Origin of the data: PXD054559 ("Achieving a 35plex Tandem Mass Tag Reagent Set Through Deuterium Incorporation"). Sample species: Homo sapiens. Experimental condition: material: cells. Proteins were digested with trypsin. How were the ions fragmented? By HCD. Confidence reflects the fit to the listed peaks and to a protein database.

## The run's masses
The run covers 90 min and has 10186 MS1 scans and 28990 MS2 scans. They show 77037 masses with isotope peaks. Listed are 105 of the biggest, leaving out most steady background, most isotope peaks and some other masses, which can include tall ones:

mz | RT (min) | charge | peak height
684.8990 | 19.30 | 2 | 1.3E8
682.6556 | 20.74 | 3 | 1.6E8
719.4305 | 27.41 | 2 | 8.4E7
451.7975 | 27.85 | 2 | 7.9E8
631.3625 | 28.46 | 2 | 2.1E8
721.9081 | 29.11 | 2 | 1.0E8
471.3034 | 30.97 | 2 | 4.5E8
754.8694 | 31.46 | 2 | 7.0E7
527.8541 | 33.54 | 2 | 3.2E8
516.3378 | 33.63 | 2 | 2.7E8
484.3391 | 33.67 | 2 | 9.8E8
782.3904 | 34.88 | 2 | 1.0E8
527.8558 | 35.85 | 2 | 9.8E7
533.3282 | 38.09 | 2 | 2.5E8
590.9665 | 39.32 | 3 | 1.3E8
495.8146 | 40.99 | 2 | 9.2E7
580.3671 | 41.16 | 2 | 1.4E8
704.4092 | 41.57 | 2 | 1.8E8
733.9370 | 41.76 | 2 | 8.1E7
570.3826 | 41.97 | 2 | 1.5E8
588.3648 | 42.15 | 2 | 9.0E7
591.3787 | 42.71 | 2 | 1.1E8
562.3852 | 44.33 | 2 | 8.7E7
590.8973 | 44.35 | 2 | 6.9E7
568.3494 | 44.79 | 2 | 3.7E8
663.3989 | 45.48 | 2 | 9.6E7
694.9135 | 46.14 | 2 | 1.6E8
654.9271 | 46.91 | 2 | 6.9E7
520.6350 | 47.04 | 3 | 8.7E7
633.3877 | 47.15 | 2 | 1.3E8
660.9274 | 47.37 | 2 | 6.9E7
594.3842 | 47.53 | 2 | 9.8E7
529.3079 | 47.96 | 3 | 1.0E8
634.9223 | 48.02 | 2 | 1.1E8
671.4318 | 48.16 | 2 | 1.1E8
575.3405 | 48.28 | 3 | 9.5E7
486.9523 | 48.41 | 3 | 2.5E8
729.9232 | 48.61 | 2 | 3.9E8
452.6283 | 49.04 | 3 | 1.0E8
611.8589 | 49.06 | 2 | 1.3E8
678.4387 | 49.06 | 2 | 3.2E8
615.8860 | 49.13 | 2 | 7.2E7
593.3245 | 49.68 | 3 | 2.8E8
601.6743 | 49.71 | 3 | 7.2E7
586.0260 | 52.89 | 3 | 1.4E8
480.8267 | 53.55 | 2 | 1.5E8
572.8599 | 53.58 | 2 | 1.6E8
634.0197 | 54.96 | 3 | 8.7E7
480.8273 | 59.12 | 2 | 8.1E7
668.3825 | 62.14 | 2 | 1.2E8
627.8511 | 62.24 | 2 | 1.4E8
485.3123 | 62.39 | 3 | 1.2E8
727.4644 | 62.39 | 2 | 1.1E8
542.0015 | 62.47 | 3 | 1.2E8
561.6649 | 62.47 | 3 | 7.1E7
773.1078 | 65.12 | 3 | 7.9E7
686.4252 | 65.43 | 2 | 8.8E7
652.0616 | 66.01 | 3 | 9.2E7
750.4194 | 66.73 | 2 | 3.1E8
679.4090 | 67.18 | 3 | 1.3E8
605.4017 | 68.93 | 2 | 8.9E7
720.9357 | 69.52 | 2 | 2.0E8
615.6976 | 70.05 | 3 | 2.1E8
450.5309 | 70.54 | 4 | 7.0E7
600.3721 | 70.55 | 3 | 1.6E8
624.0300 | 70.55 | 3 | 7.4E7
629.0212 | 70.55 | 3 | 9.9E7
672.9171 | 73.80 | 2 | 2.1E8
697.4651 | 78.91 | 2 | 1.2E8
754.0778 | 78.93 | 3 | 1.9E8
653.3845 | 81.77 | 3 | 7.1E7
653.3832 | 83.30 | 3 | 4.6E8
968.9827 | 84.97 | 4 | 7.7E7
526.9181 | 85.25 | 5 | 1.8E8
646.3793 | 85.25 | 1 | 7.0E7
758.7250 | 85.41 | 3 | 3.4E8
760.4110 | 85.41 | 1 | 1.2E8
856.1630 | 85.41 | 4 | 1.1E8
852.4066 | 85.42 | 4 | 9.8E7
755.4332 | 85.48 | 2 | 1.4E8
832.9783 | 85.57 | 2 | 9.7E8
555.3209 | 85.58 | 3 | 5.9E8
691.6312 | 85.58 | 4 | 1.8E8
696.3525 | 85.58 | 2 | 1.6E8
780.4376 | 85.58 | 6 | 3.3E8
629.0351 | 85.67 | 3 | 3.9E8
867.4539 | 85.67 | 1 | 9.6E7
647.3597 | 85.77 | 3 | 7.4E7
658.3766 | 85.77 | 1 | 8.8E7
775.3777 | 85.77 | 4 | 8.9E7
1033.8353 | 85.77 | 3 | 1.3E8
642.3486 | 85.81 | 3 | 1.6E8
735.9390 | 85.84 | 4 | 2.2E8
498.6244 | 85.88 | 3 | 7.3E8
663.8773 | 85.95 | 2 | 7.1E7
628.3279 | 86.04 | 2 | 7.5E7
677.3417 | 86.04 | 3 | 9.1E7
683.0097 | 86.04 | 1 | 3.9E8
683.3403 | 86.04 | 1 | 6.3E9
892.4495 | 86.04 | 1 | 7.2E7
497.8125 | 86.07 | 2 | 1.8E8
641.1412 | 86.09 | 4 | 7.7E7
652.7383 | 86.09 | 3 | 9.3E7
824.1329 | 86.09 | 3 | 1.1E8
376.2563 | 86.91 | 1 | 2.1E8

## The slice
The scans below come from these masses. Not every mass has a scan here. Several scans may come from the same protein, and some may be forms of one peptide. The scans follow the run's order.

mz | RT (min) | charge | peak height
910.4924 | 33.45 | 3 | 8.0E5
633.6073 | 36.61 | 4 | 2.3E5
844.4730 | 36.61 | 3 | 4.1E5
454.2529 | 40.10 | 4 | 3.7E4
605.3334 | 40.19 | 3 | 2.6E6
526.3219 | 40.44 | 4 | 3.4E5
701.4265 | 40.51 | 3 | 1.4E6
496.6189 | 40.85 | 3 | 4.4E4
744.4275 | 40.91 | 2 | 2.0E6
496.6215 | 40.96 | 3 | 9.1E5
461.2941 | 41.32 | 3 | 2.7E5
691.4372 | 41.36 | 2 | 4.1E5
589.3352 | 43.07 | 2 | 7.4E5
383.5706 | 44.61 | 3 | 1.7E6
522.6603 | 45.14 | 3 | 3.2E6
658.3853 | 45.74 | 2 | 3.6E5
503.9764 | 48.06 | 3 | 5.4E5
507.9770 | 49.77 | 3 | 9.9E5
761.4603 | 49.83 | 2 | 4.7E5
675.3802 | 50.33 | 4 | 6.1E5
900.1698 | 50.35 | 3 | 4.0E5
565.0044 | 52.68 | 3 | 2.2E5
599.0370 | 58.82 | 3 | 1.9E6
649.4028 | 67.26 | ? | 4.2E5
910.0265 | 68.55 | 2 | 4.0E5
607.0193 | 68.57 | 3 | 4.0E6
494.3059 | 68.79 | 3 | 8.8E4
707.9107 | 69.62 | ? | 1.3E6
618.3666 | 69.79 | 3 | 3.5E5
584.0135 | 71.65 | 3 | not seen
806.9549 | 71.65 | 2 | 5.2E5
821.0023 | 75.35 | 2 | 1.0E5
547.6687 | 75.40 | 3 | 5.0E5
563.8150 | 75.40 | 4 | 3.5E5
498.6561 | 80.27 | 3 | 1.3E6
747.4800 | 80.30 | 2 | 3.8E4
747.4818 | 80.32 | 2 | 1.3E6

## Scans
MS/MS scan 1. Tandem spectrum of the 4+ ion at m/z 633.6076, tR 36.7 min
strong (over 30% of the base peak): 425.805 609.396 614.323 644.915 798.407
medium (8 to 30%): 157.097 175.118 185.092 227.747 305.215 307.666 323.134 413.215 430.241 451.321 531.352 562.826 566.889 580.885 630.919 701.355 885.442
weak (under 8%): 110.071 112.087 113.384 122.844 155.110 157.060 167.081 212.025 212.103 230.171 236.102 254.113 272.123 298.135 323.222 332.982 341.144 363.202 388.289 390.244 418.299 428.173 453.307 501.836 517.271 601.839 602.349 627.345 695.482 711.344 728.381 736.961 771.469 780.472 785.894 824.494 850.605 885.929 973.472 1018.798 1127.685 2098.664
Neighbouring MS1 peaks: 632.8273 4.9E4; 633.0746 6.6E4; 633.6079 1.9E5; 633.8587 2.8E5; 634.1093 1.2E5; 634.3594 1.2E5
Peaks accounted for: b8++ (644.915); b7++ (609.396); y8 (798.407); y6 (614.323); b2++ (425.805); b6++ (580.885); internal GV (157.097); internal PS (185.092); b5++ (531.352); y7 (701.355); y4 (430.241); y4-NH3 (413.215); y6++ (307.666); y1 (175.118); cleaved tag (305.215); y9 (885.442); internal PSS-H2O (254.113); b1 (418.299); b10++ (736.961); internal PSS (272.123); b2 (850.605); internal PS-H2O (167.081); y5 (517.271); b11-H2O++ (771.469); internal PGG (212.103); b11++ (780.472); immonium R-NH3 (112.087)
Rank 1: [+304.2071]-LK[+304.2071]PGGVGAPSSSSPSPSPSAR
Estimated confidence: 0.99
Source protein: Symplekin (SYMPK, Q92797)

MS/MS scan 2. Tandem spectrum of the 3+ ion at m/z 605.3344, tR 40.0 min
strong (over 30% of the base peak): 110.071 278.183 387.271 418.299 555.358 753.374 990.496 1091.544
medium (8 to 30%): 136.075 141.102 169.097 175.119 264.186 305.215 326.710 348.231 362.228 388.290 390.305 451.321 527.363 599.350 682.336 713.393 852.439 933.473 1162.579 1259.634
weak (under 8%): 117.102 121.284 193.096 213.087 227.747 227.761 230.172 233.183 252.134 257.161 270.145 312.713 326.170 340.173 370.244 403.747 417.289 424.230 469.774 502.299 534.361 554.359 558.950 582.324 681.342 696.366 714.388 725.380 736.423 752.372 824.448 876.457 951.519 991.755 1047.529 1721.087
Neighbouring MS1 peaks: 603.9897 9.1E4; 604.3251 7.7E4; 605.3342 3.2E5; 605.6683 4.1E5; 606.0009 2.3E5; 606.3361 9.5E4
Peaks accounted for: b2 (555.358); b1 (418.299); immonium H (110.071); y10 (1091.544); b2++ (278.183); y9 (990.496); y3 (387.271); a2 (527.363); a1 (390.305); y5 (599.350); internal PA-CO (141.102); internal PA (169.097); y1 (175.119); cleaved tag (305.215); y11 (1162.579); y12 (1259.634); b4++ (362.228); y8 (933.473); b3++ (326.710); immonium Y (136.075); y6 (713.393); y7 (876.457); b7++ (469.774); internal PDL (326.170); y5-NH3 (582.324); internal PAT (270.145); internal PAT-H2O (252.134); y4 (502.299); internal PD (213.087); y6-NH3 (696.366); b5-H2O++ (403.747); y2-NH3 (257.161); y3-NH3 (370.244)
Rank 1: [+304.2071]-IHPATGGYNPDLVR
Estimated confidence: 0.99
Source protein: Filamin-B (FLNB, O75369)

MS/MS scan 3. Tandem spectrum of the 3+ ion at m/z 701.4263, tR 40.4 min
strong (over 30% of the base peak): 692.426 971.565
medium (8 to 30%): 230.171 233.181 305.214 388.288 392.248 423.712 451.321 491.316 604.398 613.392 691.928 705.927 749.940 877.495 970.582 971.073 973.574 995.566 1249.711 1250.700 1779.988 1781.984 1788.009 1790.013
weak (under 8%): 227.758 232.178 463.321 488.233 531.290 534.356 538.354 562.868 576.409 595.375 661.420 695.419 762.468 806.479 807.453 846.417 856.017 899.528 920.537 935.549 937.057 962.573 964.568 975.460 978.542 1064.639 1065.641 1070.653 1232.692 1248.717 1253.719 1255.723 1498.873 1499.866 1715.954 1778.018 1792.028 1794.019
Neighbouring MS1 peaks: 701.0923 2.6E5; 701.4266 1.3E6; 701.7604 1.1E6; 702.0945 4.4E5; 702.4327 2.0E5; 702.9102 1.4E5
Peaks accounted for: y4 (692.426); b6 (877.495); b8++ (705.927); cleaved tag (305.214); b2 (491.316); b1 (392.248); b3 (604.398); y6++ (613.392); y1 (451.321); y9++ (749.940); b4 (661.420); b7 (978.542); y10++ (806.479); b5 (762.468); y5++ (562.868); y3 (595.375); y2 (538.354); internal TK[+304.2071] (534.356); a2 (463.321); y9 isotope (1499.866); y9 (1498.873); a3 (576.409); p-H2O+++ (695.419); y11++ (856.017)
Rank 1: [+304.2071]-SVLGTDTK[+304.2071]PGSK[+304.2071]
Estimated confidence: 0.99
Source protein: Lysine-specific demethylase 3B (KDM3B, Q7LBC6)

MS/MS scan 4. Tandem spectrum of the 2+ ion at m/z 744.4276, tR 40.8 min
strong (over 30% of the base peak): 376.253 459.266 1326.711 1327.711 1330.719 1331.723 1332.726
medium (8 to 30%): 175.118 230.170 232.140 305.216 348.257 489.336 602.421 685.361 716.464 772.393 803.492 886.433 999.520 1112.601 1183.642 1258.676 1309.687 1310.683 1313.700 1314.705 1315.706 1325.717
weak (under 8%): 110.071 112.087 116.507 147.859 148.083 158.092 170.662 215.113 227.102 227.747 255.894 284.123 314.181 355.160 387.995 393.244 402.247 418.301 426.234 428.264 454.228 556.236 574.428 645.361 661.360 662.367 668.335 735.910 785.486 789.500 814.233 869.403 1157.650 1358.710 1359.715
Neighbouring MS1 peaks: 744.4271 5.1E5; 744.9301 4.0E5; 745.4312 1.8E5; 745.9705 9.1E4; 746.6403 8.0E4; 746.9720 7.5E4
Peaks accounted for: y5 (459.266); b1 (376.253); b2 (489.336); y9 (886.433); y1 (175.118); y10 (999.520); y11 (1112.601); b5 (803.492); y7 (685.361); b4 (716.464); b3 (602.421); y8 (772.393); cleaved tag (305.216); a1 (348.257); y2 (232.140); internal PEG (284.123); internal PEGAV (454.228); y9-NH3 (869.403); y2-NH3 (215.113); p-NH3++ (735.910); y3-NH3 (314.181); y7-NH3 (668.335); y1-NH3 (158.092); a3 (574.428); internal PEGA (355.160); immonium R-NH3 (112.087); y4 (402.247); b9 (1157.650); b5-H2O (785.486)
Rank 1: [+304.2071]-ALINSPEGAVGR
Estimated confidence: 0.99
Source protein: Deoxyribonuclease-2-alpha (DNASE2, O00115)

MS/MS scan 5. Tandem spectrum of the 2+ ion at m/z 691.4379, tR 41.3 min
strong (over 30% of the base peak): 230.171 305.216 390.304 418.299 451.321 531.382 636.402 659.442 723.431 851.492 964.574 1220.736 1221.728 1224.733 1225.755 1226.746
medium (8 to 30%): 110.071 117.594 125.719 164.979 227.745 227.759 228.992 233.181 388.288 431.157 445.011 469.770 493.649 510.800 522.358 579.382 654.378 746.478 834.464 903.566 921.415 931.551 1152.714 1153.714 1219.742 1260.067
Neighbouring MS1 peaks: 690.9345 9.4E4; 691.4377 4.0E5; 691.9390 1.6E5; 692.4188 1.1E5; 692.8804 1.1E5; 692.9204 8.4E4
Peaks accounted for: b1 (418.299); y5 (723.431); y1 (451.321); b2 (531.382); cleaved tag (305.216); a1 (390.304); y4 (636.402); y7 (964.574); y6 (851.492); b3 (659.442); b7 (931.551); y2 (522.358); y3 (579.382); b4 (746.478); y6-NH3 (834.464)
Rank 1: [+304.2071]-LLQSGGAK[+304.2071]
Estimated confidence: 0.99
Source protein: DNA topoisomerase 2-binding protein 1 (TOPBP1, Q92547)

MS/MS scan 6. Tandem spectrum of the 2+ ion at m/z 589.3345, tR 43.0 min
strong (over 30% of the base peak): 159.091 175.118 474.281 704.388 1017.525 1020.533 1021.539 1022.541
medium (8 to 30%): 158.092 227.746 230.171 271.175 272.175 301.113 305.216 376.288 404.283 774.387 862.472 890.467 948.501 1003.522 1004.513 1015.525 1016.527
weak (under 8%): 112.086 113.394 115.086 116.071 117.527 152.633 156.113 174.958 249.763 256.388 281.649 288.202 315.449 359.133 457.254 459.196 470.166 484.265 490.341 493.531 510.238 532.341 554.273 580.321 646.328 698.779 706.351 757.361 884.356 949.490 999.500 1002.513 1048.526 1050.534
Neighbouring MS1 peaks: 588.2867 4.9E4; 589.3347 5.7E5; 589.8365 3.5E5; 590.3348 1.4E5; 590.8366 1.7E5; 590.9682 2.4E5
Peaks accounted for: y3 (474.281); y1 (175.118); b4 (704.388); immonium W (159.091); b5 (890.467); b1 (404.283); cleaved tag (305.216); internal QGD (301.113); y2-NH3 (271.175); a5 (862.472); y1-NH3 (158.092); a1 (376.288); y6 (774.387); b2 (532.341); y5 (646.328); y2 (288.202); immonium R-NH3 (112.086); y6-NH3 (757.361); y3-NH3 (457.254); internal GDW (359.133)
Rank 1: [+304.2071]-VQGDWIR
Estimated confidence: 0.98
Source protein: Inositol polyphosphate 5-phosphatase OCRL (OCRL, Q01968)

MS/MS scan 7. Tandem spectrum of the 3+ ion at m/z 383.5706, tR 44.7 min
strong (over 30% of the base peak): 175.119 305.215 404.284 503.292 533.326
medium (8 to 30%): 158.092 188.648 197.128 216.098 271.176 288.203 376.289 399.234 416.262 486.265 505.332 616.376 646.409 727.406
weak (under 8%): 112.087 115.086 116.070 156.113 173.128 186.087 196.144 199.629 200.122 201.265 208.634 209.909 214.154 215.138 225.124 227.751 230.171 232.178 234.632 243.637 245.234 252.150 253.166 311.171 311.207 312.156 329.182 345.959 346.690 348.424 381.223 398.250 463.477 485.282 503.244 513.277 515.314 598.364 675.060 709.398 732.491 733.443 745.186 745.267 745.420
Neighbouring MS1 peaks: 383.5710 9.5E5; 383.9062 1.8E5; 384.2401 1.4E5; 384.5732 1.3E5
Peaks accounted for: y4 (503.292); b1 (404.284); b2 (533.326); cleaved tag (305.215); y1 (175.119); a1 (376.289); y5 (616.376); y3 (416.262); y2 (288.203); internal SQ (216.098); y3-NH3 (399.234); a2 (505.332); y1-NH3 (158.092); y2-NH3 (271.176); y6-H2O (727.406); y4-NH3 (486.265); b3 (646.409); y5-H2O (598.364); y6 (745.420); y4-H2O (485.282); y4-NH3++ (243.637); internal LSQ-H2O (311.171); b2-H2O (515.314); internal LSQ (329.182); y4++ (252.150); immonium R-NH3 (112.087); y3-H2O (398.250); y3++ (208.634); y3-NH3++ (200.122); b4 (733.443)
Rank 1: [+304.2071]-VELSQLR
Estimated confidence: 0.99
Source protein: Cytochrome b-c1 complex subunit Rieske, mitochondrial (UQCRFS1, P47985) (or a close relative)

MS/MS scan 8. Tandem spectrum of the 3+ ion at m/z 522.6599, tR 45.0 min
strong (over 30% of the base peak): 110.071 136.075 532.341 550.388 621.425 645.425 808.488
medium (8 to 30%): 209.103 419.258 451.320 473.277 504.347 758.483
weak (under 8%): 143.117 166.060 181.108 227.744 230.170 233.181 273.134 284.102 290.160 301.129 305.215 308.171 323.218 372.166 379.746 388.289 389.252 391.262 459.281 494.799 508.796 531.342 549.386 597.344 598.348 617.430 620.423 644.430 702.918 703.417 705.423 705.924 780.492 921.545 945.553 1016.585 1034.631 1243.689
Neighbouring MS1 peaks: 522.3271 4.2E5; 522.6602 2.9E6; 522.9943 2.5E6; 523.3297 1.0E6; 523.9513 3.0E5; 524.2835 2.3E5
Peaks accounted for: immonium H (110.071); b2 (532.341); b3 (645.425); b4 (808.488); y3 (621.425); immonium Y (136.075); y2 (550.388); b1 (419.258); y1 (451.320); a2 (504.347); y4 (758.483); b5++ (473.277); internal HA (209.103); a4 (780.492); y4++ (379.746); internal YH (301.129); a3 (617.430); y5 (921.545); internal HA-CO (181.108); b6++ (508.796); internal YH-CO (273.134); internal YHA (372.166); cleaved tag (305.215); b5 (945.553); internal HAV (308.171); b6 (1016.585); a1 (391.262); y6 (1034.631)
Rank 1: [+304.2071]-NIIYHAVK[+304.2071]
Estimated confidence: 0.65
Next best: [+304.2071]-NILYHAVK[+304.2071] (prob. 0.35)
Source protein: Lysine-specific demethylase 3B (KDM3B, Q7LBC6) (or a close relative)

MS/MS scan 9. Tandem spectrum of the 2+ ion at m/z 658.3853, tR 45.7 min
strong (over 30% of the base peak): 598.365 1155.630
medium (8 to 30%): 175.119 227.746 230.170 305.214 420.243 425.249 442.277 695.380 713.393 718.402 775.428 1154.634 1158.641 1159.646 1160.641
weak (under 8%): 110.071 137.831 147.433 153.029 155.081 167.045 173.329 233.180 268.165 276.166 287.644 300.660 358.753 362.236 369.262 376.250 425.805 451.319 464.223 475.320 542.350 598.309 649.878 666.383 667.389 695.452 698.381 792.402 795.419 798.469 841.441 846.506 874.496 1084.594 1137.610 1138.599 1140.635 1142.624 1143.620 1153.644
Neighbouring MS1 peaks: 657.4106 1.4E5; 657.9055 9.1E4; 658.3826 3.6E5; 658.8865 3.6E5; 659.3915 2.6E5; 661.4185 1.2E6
Peaks accounted for: y6 (598.365); y4-NH3 (425.249); y1 (175.119); b4 (718.402); y7 (713.393); y4 (442.277); cleaved tag (305.214); b5 (775.428); b1 (362.236); b6 (874.496); internal PGL (268.165); internal PG (155.081); p-NH3++ (649.878); b2 (475.320); y8 (841.441)
Rank 1: [+304.2071]-GLQN[+0.9840]GVPGLR
Estimated confidence: 0.99
Source protein: L-2-hydroxyglutarate dehydrogenase, mitochondrial (L2HGDH, Q9H9P8)

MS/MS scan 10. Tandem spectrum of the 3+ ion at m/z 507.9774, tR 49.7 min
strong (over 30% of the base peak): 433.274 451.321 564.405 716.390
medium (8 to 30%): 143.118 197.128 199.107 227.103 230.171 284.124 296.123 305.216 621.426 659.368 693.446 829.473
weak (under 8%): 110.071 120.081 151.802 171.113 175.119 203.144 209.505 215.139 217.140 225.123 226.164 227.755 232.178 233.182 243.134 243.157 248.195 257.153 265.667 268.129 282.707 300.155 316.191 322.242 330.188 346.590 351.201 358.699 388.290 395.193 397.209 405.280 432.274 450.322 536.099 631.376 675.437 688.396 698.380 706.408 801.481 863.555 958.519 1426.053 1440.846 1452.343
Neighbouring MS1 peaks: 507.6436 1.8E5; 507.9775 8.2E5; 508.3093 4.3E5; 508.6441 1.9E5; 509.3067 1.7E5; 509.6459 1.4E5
Peaks accounted for: b1 (433.274); y1 (451.321); b4 (716.390); y2 (564.405); y3 (693.446); b3 (659.368); internal GL-CO (143.118); cleaved tag (305.216); internal PEG (284.124); internal PE (227.103); b5 (829.473); internal PE-CO (199.107); a1 (405.280); b6 (958.519); internal LE-CO (215.139); y3-H2O (675.437); a5 (801.481); internal GL (171.113); y5 (863.555); a3 (631.376); a4 (688.396); y1++ (226.164); y2++ (282.707); internal LE (243.134); b4-H2O (698.380); internal LE-H2O (225.123); internal EGL (300.155); internal PEGL (397.209)
Rank 1: [+304.2071]-QPEGLELK[+304.2071]
Estimated confidence: 0.99
Source protein: Caspase activity and apoptosis inhibitor 1 (CAAP1, Q9H8G2)

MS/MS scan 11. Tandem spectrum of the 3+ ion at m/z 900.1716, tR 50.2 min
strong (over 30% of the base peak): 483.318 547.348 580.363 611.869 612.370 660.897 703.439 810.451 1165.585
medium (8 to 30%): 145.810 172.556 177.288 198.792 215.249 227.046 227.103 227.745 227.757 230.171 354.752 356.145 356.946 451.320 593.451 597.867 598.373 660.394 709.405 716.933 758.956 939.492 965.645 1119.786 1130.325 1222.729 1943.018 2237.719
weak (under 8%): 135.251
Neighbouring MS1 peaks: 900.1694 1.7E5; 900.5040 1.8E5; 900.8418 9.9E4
Peaks accounted for: b6++ isotope (612.370); b6++ (611.869); y7 (1165.585); b3++ (483.318); y2 (580.363); b7++ isotope (660.897); b5++ (547.348); y4 (810.451); internal PEE (356.145); b8++ (716.933); y1 (451.320); internal EP (227.103); b7++ (660.394); b9-NH3++ (758.956); y3 (709.405); b6 (1222.729); y5 (939.492)
Rank 1: [+304.2071]-K[+304.2071]IDGAEPLTPEETEEK[+304.2071]
Estimated confidence: 0.99
Source protein: SWI/SNF-related matrix-associated actin-dependent regulator of chromatin subfamily A member 1 (SMARCA1, P28370)

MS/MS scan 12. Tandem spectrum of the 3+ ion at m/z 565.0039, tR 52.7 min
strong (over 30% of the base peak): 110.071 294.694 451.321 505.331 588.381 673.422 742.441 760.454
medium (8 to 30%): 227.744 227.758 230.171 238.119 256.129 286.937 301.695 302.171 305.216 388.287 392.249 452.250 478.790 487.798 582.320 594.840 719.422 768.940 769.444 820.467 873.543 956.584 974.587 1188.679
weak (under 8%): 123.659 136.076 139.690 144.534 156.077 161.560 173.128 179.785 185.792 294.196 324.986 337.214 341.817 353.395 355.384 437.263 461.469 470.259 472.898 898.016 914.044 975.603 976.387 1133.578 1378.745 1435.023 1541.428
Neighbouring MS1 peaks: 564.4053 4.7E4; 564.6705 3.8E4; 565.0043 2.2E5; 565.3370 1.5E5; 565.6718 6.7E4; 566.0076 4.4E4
Peaks accounted for: b2 (505.331); y1 (451.321); y2 (588.381); immonium H (110.071); y2++ (294.694); b4 (673.422); b5 (760.454); b5-H2O (742.441); y3 (719.422); cleaved tag (305.216); y4 (820.467); b7 (974.587); b1 (392.249); y8++ (594.840); internal PAS-H2O (238.119); b6 (873.543); b7-H2O (956.584); y8 (1188.679); internal PAS (256.129); internal SIT (302.171); internal PASIT (470.259)
Rank 1: [+304.2071]-SLPASITMHK[+304.2071]
Estimated confidence: 0.99
Source protein: Histone-lysine N-methyltransferase NSD3 (NSD3, Q9BZ95)

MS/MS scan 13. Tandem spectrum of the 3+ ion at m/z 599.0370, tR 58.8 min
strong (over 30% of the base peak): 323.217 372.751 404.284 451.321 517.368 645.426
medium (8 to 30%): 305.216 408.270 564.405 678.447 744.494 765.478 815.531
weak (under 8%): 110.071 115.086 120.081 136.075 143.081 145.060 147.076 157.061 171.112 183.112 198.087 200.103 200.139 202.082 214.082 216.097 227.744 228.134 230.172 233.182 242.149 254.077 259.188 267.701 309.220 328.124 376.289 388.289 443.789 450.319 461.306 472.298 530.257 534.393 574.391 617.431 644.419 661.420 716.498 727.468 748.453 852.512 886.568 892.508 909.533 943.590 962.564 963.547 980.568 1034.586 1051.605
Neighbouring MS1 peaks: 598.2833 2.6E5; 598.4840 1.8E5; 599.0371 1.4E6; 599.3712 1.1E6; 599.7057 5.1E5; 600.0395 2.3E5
Peaks accounted for: b3 (645.426); y1 (451.321); b2 (517.368); b1 (404.284); b4 (744.494); y2 (564.405); b5 (815.531); y3 (678.447); y4 (765.478); cleaved tag (305.216); y6 (909.533); y3-NH3 (661.420); internal IQ (242.149); y7 (980.568); a1 (376.289); b6 (886.568); internal AA (143.081); internal SN (202.082); y5 (852.512); a4 (716.498); y4-NH3 (748.453); a3 (617.431); y6-NH3 (892.508); internal GS (145.060); internal VA (171.112); b7 (943.590); internal QV-CO (200.139); internal QV (228.134); y7-NH3 (963.547); internal AAG (200.103); internal AA-CO (115.086); b4-NH3 (727.468); internal AGS (216.097); y8-NH3 (1034.586); internal AGS-H2O (198.087); y8 (1051.605); y7-H2O (962.564)
Rank 1: [+304.2071]-VIQVAAGSSNLK[+304.2071]
Estimated confidence: 0.99
Source protein: Aldehyde dehydrogenase, mitochondrial (ALDH2, P05091)

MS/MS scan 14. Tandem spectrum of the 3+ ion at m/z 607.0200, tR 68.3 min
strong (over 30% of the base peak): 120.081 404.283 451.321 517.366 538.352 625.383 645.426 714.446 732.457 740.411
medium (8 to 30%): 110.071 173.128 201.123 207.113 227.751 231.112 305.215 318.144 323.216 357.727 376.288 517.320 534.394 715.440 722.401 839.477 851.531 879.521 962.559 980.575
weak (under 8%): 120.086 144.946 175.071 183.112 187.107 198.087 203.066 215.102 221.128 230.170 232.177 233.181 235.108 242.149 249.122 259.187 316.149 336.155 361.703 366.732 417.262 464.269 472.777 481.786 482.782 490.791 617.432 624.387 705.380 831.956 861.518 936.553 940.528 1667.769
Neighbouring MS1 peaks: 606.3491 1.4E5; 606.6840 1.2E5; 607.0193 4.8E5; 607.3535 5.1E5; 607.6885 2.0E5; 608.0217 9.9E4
Peaks accounted for: immonium F (120.081); b3 (645.426); b2 (517.366); y4 (740.411); b4 (732.457); b1 (404.283); y1 (451.321); y3 (625.383); b4-H2O (714.446); y2 (538.352); b6-H2O (962.559); internal SFT-H2O (318.144); internal TV-CO (173.128); internal FT-H2O (231.112); internal SF-CO (207.113); y5 (839.477); b5 (879.521); cleaved tag (305.215); y4-H2O (722.401); a1 (376.288); internal TV (201.123); a5 (851.531); b6 (980.575); y6 (940.528); a3 (617.432); internal TVD (316.149); internal FT (249.122); internal SFT (336.155); internal DS (203.066); internal FT-CO (221.128); y4-H2O++ (361.703); b5-H2O (861.518); internal SS (175.071); internal VD-CO (187.107); internal VD (215.102); internal SF (235.108); internal LQ (242.149); internal TV-H2O (183.112)
Rank 1: [+304.2071]-VLQSFTVDSSK[+304.2071]
Estimated confidence: 0.99
Source protein: Filamin-B (FLNB, O75369)

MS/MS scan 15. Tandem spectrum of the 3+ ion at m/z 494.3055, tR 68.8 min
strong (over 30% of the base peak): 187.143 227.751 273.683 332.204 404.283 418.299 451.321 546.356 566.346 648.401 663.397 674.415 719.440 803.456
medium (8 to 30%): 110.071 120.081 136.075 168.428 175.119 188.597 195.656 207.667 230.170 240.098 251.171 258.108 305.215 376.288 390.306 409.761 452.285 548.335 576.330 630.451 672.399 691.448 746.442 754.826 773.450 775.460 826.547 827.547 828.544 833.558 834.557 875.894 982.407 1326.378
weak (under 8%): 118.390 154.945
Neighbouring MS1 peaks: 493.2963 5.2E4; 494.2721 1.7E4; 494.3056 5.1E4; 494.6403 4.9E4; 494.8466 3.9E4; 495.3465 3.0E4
Peaks accounted for: b1 (404.283); b3 (648.401); b4 (719.440); y2 (566.346); y3 (663.397); y1 (451.321); y3++ (332.204); immonium F (120.081); cleaved tag (305.215); a1 (376.288); y2-H2O (548.335); a4 (691.448)
Rank 1: [+304.2071]-VPFAVPDK[+304.2071]
Estimated confidence: 0.99
Source protein: Signal transducer and activator of transcription 5A (STAT5A, P42229) (or a close relative)

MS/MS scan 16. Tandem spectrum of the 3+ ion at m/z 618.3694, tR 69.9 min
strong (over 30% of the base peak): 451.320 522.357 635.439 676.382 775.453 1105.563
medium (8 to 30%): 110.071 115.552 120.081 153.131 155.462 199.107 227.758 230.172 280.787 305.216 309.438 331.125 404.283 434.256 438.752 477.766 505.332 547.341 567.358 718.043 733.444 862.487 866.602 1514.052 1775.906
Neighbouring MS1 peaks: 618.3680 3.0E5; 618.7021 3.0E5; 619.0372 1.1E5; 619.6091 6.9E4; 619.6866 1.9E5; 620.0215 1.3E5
Peaks accounted for: y2 (522.357); b3 (676.382); y3 (635.439); y1 (451.320); b4 (775.453); b7 (1105.563); b2 (547.341); internal TND (331.125); b1 (434.256); cleaved tag (305.216); y2-NH3 (505.332)
Rank 1: [+304.2071]-ELEVTNDIIAK[+304.2071]
Estimated confidence: 0.99
Source protein: Centromere-associated protein E (CENPE, Q02224)

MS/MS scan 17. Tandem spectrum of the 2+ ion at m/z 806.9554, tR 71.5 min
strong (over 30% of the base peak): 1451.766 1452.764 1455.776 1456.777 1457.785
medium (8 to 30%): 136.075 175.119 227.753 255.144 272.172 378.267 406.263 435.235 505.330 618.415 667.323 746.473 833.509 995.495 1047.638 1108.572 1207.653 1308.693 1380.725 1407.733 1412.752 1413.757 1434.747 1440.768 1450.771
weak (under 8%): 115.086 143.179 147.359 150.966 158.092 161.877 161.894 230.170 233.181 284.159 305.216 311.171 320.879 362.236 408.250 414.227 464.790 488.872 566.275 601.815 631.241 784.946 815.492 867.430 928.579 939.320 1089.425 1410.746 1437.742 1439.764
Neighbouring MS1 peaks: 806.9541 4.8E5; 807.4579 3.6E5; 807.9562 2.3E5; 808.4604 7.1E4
Peaks accounted for: y2-NH3 (255.144); b3 (618.415); y2 (272.172); b2 (505.330); b1 (406.263); y10 (1207.653); y8 (995.495); y1 (175.119); b4 (746.473); y3 (435.235); b7 (1047.638); immonium Y (136.075); b5 (833.509); a1 (378.267); y5 (667.323); y4 (566.275); b6-H2O (928.579); b5-H2O (815.492); cleaved tag (305.216); y1-NH3 (158.092)
Rank 1: [+304.2071]-TVIQSLTMYPR
Estimated confidence: 0.99
Source protein: Symplekin (SYMPK, Q92797)

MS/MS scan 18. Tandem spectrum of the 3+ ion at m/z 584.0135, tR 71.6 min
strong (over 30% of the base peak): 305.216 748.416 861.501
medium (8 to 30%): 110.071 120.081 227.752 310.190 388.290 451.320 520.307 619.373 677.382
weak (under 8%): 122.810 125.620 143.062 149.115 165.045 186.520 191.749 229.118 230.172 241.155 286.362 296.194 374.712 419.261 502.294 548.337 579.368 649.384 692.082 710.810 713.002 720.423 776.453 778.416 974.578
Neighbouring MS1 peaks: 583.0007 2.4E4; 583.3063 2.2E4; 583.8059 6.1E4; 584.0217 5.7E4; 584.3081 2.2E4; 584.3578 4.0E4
Peaks accounted for: b4 (748.416); b5 (861.501); cleaved tag (305.216); b2 (520.307); y3 (677.382); b3 (619.373); y1 (451.320); y2 (548.337); internal VE (229.118); b1 (419.261); y4 (776.453); b2-H2O (502.294); a4 (720.423); b6 (974.578)
Rank 1: [+304.2071]-NTVELLVED[-18.0106]K[+304.2071]
Estimated confidence: 0.85
Next best: [+304.2071]-NTVELLVE[-18.0106]DK[+304.2071] (prob. 0.05)
Source protein: Filamin-B (FLNB, O75369)

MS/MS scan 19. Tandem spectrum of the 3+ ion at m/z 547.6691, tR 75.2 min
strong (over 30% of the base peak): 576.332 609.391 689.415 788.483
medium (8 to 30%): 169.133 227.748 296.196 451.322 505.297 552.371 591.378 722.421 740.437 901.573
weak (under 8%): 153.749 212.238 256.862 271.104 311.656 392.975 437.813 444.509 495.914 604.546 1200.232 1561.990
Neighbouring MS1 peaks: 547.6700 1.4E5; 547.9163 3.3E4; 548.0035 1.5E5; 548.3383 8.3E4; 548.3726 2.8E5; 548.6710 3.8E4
Peaks accounted for: b4 (689.415); b3 (576.332); b5 (788.483); y3 (609.391); y1 (451.322); y3-H2O (591.378); b6 (901.573); y4-H2O (722.421); y3-H2O++ (296.196); y4 (740.437); b2 (505.297); y2 (552.371)
Rank 1: [+304.2071]-AEALVLMGTK[+304.2071]
Estimated confidence: 0.99
Source protein: DNA-directed RNA polymerase III subunit RPC1 (POLR3A, O14802)

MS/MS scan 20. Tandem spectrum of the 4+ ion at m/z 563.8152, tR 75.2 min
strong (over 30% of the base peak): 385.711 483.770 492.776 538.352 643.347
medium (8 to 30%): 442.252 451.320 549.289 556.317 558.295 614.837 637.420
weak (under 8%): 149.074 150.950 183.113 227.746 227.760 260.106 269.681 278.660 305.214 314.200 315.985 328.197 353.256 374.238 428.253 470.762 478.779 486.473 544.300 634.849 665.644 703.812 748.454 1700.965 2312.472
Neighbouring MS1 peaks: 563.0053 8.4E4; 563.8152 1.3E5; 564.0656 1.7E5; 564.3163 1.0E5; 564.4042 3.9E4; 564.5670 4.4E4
Peaks accounted for: b7-H2O++ (483.770); y2 (538.352); b7++ (492.776); b10++ (643.347); b5++ (385.711); y1 (451.320); y3 (637.420); b8-H2O++ (549.289); b6++ (442.252); b8++ (558.295); b9++ (614.837); b3 (556.317); y2++ (269.681); internal MQ (260.106); y9++ (634.849); y4-H2O++ (374.238); b4++ (328.197); cleaved tag (305.214); y4-NH3 (748.454); b3++ (278.660)
Rank 1: [+304.2071]-GGHVDLTMLGAMQVSK[+304.2071]
Estimated confidence: 0.99
Source protein: Succinyl-CoA:3-ketoacid coenzyme A transferase 1, mitochondrial (OXCT1, P55809)

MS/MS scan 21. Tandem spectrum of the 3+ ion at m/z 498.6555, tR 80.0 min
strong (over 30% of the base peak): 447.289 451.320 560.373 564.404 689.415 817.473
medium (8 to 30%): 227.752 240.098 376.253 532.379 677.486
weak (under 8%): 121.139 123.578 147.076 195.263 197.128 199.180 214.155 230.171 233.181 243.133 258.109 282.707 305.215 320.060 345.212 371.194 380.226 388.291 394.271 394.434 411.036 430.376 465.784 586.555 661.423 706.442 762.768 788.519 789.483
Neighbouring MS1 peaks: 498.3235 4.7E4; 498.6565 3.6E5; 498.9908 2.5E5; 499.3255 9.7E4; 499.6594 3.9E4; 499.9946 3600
Peaks accounted for: b3 (560.373); y1 (451.320); b2 (447.289); y2 (564.404); b4 (689.415); b5 (817.473); b1 (376.253); y3 (677.486); internal EQ-H2O (240.098); a3 (532.379); a4 (661.423); y2++ (282.707); a5 (789.483); internal LE (243.133); cleaved tag (305.215); y4-NH3 (788.519); internal EQ (258.109); internal LEQ (371.194)
Rank 1: [+304.2071]-AALEQLLK[+304.2071]
Estimated confidence: 0.99
Source protein: Symplekin (SYMPK, Q92797)

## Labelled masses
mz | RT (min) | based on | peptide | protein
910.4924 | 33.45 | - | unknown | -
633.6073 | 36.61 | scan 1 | [+304.2071]-LK[+304.2071]PGGVGAPSSSSPSPSPSAR | SYMPK
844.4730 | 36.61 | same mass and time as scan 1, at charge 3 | [+304.2071]-LK[+304.2071]PGGVGAPSSSSPSPSPSAR | SYMPK
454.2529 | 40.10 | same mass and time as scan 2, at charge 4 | [+304.2071]-IHPATGGYNPDLVR | FLNB
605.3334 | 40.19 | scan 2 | [+304.2071]-IHPATGGYNPDLVR | FLNB
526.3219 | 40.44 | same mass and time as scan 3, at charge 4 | [+304.2071]-SVLGTDTK[+304.2071]PGSK[+304.2071] | KDM3B
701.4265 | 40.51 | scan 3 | [+304.2071]-SVLGTDTK[+304.2071]PGSK[+304.2071] | KDM3B
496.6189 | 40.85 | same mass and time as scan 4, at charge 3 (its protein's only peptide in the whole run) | [+304.2071]-ALINSPEGAVGR | DNASE2 (rests on one peptide)
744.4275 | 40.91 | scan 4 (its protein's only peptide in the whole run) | [+304.2071]-ALINSPEGAVGR | DNASE2 (rests on one peptide)
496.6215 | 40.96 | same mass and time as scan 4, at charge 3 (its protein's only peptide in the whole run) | [+304.2071]-ALINSPEGAVGR | DNASE2 (rests on one peptide)
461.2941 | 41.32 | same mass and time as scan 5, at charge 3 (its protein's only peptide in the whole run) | [+304.2071]-LLQSGGAK[+304.2071] | TOPBP1 (rests on one peptide)
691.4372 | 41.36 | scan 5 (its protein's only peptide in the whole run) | [+304.2071]-LLQSGGAK[+304.2071] | TOPBP1 (rests on one peptide)
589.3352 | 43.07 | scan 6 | [+304.2071]-VQGDWIR | OCRL
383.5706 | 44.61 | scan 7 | [+304.2071]-VELSQLR | UQCRFS1 (or a close relative)
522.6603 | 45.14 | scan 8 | [+304.2071]-NIIYHAVK[+304.2071] (I or L uncertain) | KDM3B (or a close relative)
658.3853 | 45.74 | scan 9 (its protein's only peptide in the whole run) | [+304.2071]-GLQN[+0.9840]GVPGLR | L2HGDH (rests on one peptide)
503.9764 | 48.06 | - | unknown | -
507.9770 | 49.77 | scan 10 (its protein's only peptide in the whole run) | [+304.2071]-QPEGLELK[+304.2071] | CAAP1 (rests on one peptide)
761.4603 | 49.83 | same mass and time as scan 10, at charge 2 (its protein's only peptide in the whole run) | [+304.2071]-QPEGLELK[+304.2071] | CAAP1 (rests on one peptide)
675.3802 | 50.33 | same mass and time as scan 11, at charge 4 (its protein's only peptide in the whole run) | [+304.2071]-K[+304.2071]IDGAEPLTPEETEEK[+304.2071] | SMARCA1 (rests on one peptide)
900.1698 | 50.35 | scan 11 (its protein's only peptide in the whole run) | [+304.2071]-K[+304.2071]IDGAEPLTPEETEEK[+304.2071] | SMARCA1 (rests on one peptide)
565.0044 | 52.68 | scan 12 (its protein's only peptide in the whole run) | [+304.2071]-SLPASITMHK[+304.2071] | NSD3 (rests on one peptide)
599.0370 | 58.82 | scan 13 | [+304.2071]-VIQVAAGSSNLK[+304.2071] | ALDH2
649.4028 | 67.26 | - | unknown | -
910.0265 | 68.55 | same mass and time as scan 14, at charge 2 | [+304.2071]-VLQSFTVDSSK[+304.2071] | FLNB
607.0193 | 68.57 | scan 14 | [+304.2071]-VLQSFTVDSSK[+304.2071] | FLNB
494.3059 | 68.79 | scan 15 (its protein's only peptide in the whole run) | [+304.2071]-VPFAVPDK[+304.2071] | STAT5A (or a close relative) (rests on one peptide)
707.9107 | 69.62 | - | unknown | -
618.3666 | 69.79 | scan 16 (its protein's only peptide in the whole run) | [+304.2071]-ELEVTNDIIAK[+304.2071] | CENPE (rests on one peptide)
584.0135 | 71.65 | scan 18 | [+304.2071]-NTVELLVED[-18.0106]K[+304.2071] (site uncertain) | FLNB
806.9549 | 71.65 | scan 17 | [+304.2071]-TVIQSLTMYPR | SYMPK
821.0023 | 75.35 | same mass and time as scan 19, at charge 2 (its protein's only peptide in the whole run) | [+304.2071]-AEALVLMGTK[+304.2071] | POLR3A (rests on one peptide)
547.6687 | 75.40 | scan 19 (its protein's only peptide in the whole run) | [+304.2071]-AEALVLMGTK[+304.2071] | POLR3A (rests on one peptide)
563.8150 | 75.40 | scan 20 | [+304.2071]-GGHVDLTMLGAMQVSK[+304.2071] | OXCT1
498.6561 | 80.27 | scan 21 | [+304.2071]-AALEQLLK[+304.2071] | SYMPK
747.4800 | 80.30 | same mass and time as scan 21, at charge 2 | [+304.2071]-AALEQLLK[+304.2071] | SYMPK
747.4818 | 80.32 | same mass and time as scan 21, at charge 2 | [+304.2071]-AALEQLLK[+304.2071] | SYMPK

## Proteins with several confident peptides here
- Scans 1, 17 and 21: 3 peptides of Symplekin (SYMPK, Q92797). These scans cover residues 234-241, 1001-1011 and 1159-1179 of its 1274 residues.
- Scans 2, 14 and 18: 3 peptides of Filamin-B (FLNB, O75369). These scans cover residues 400-409, 636-649 and 1439-1449 of its 2602 residues.
- Scans 3 and 8: 2 peptides of Lysine-specific demethylase 3B (KDM3B, Q7LBC6). These scans cover residues 573-584 and 1738-1745 of its 1761 residues. 1 of the peptides could also come from a close relative.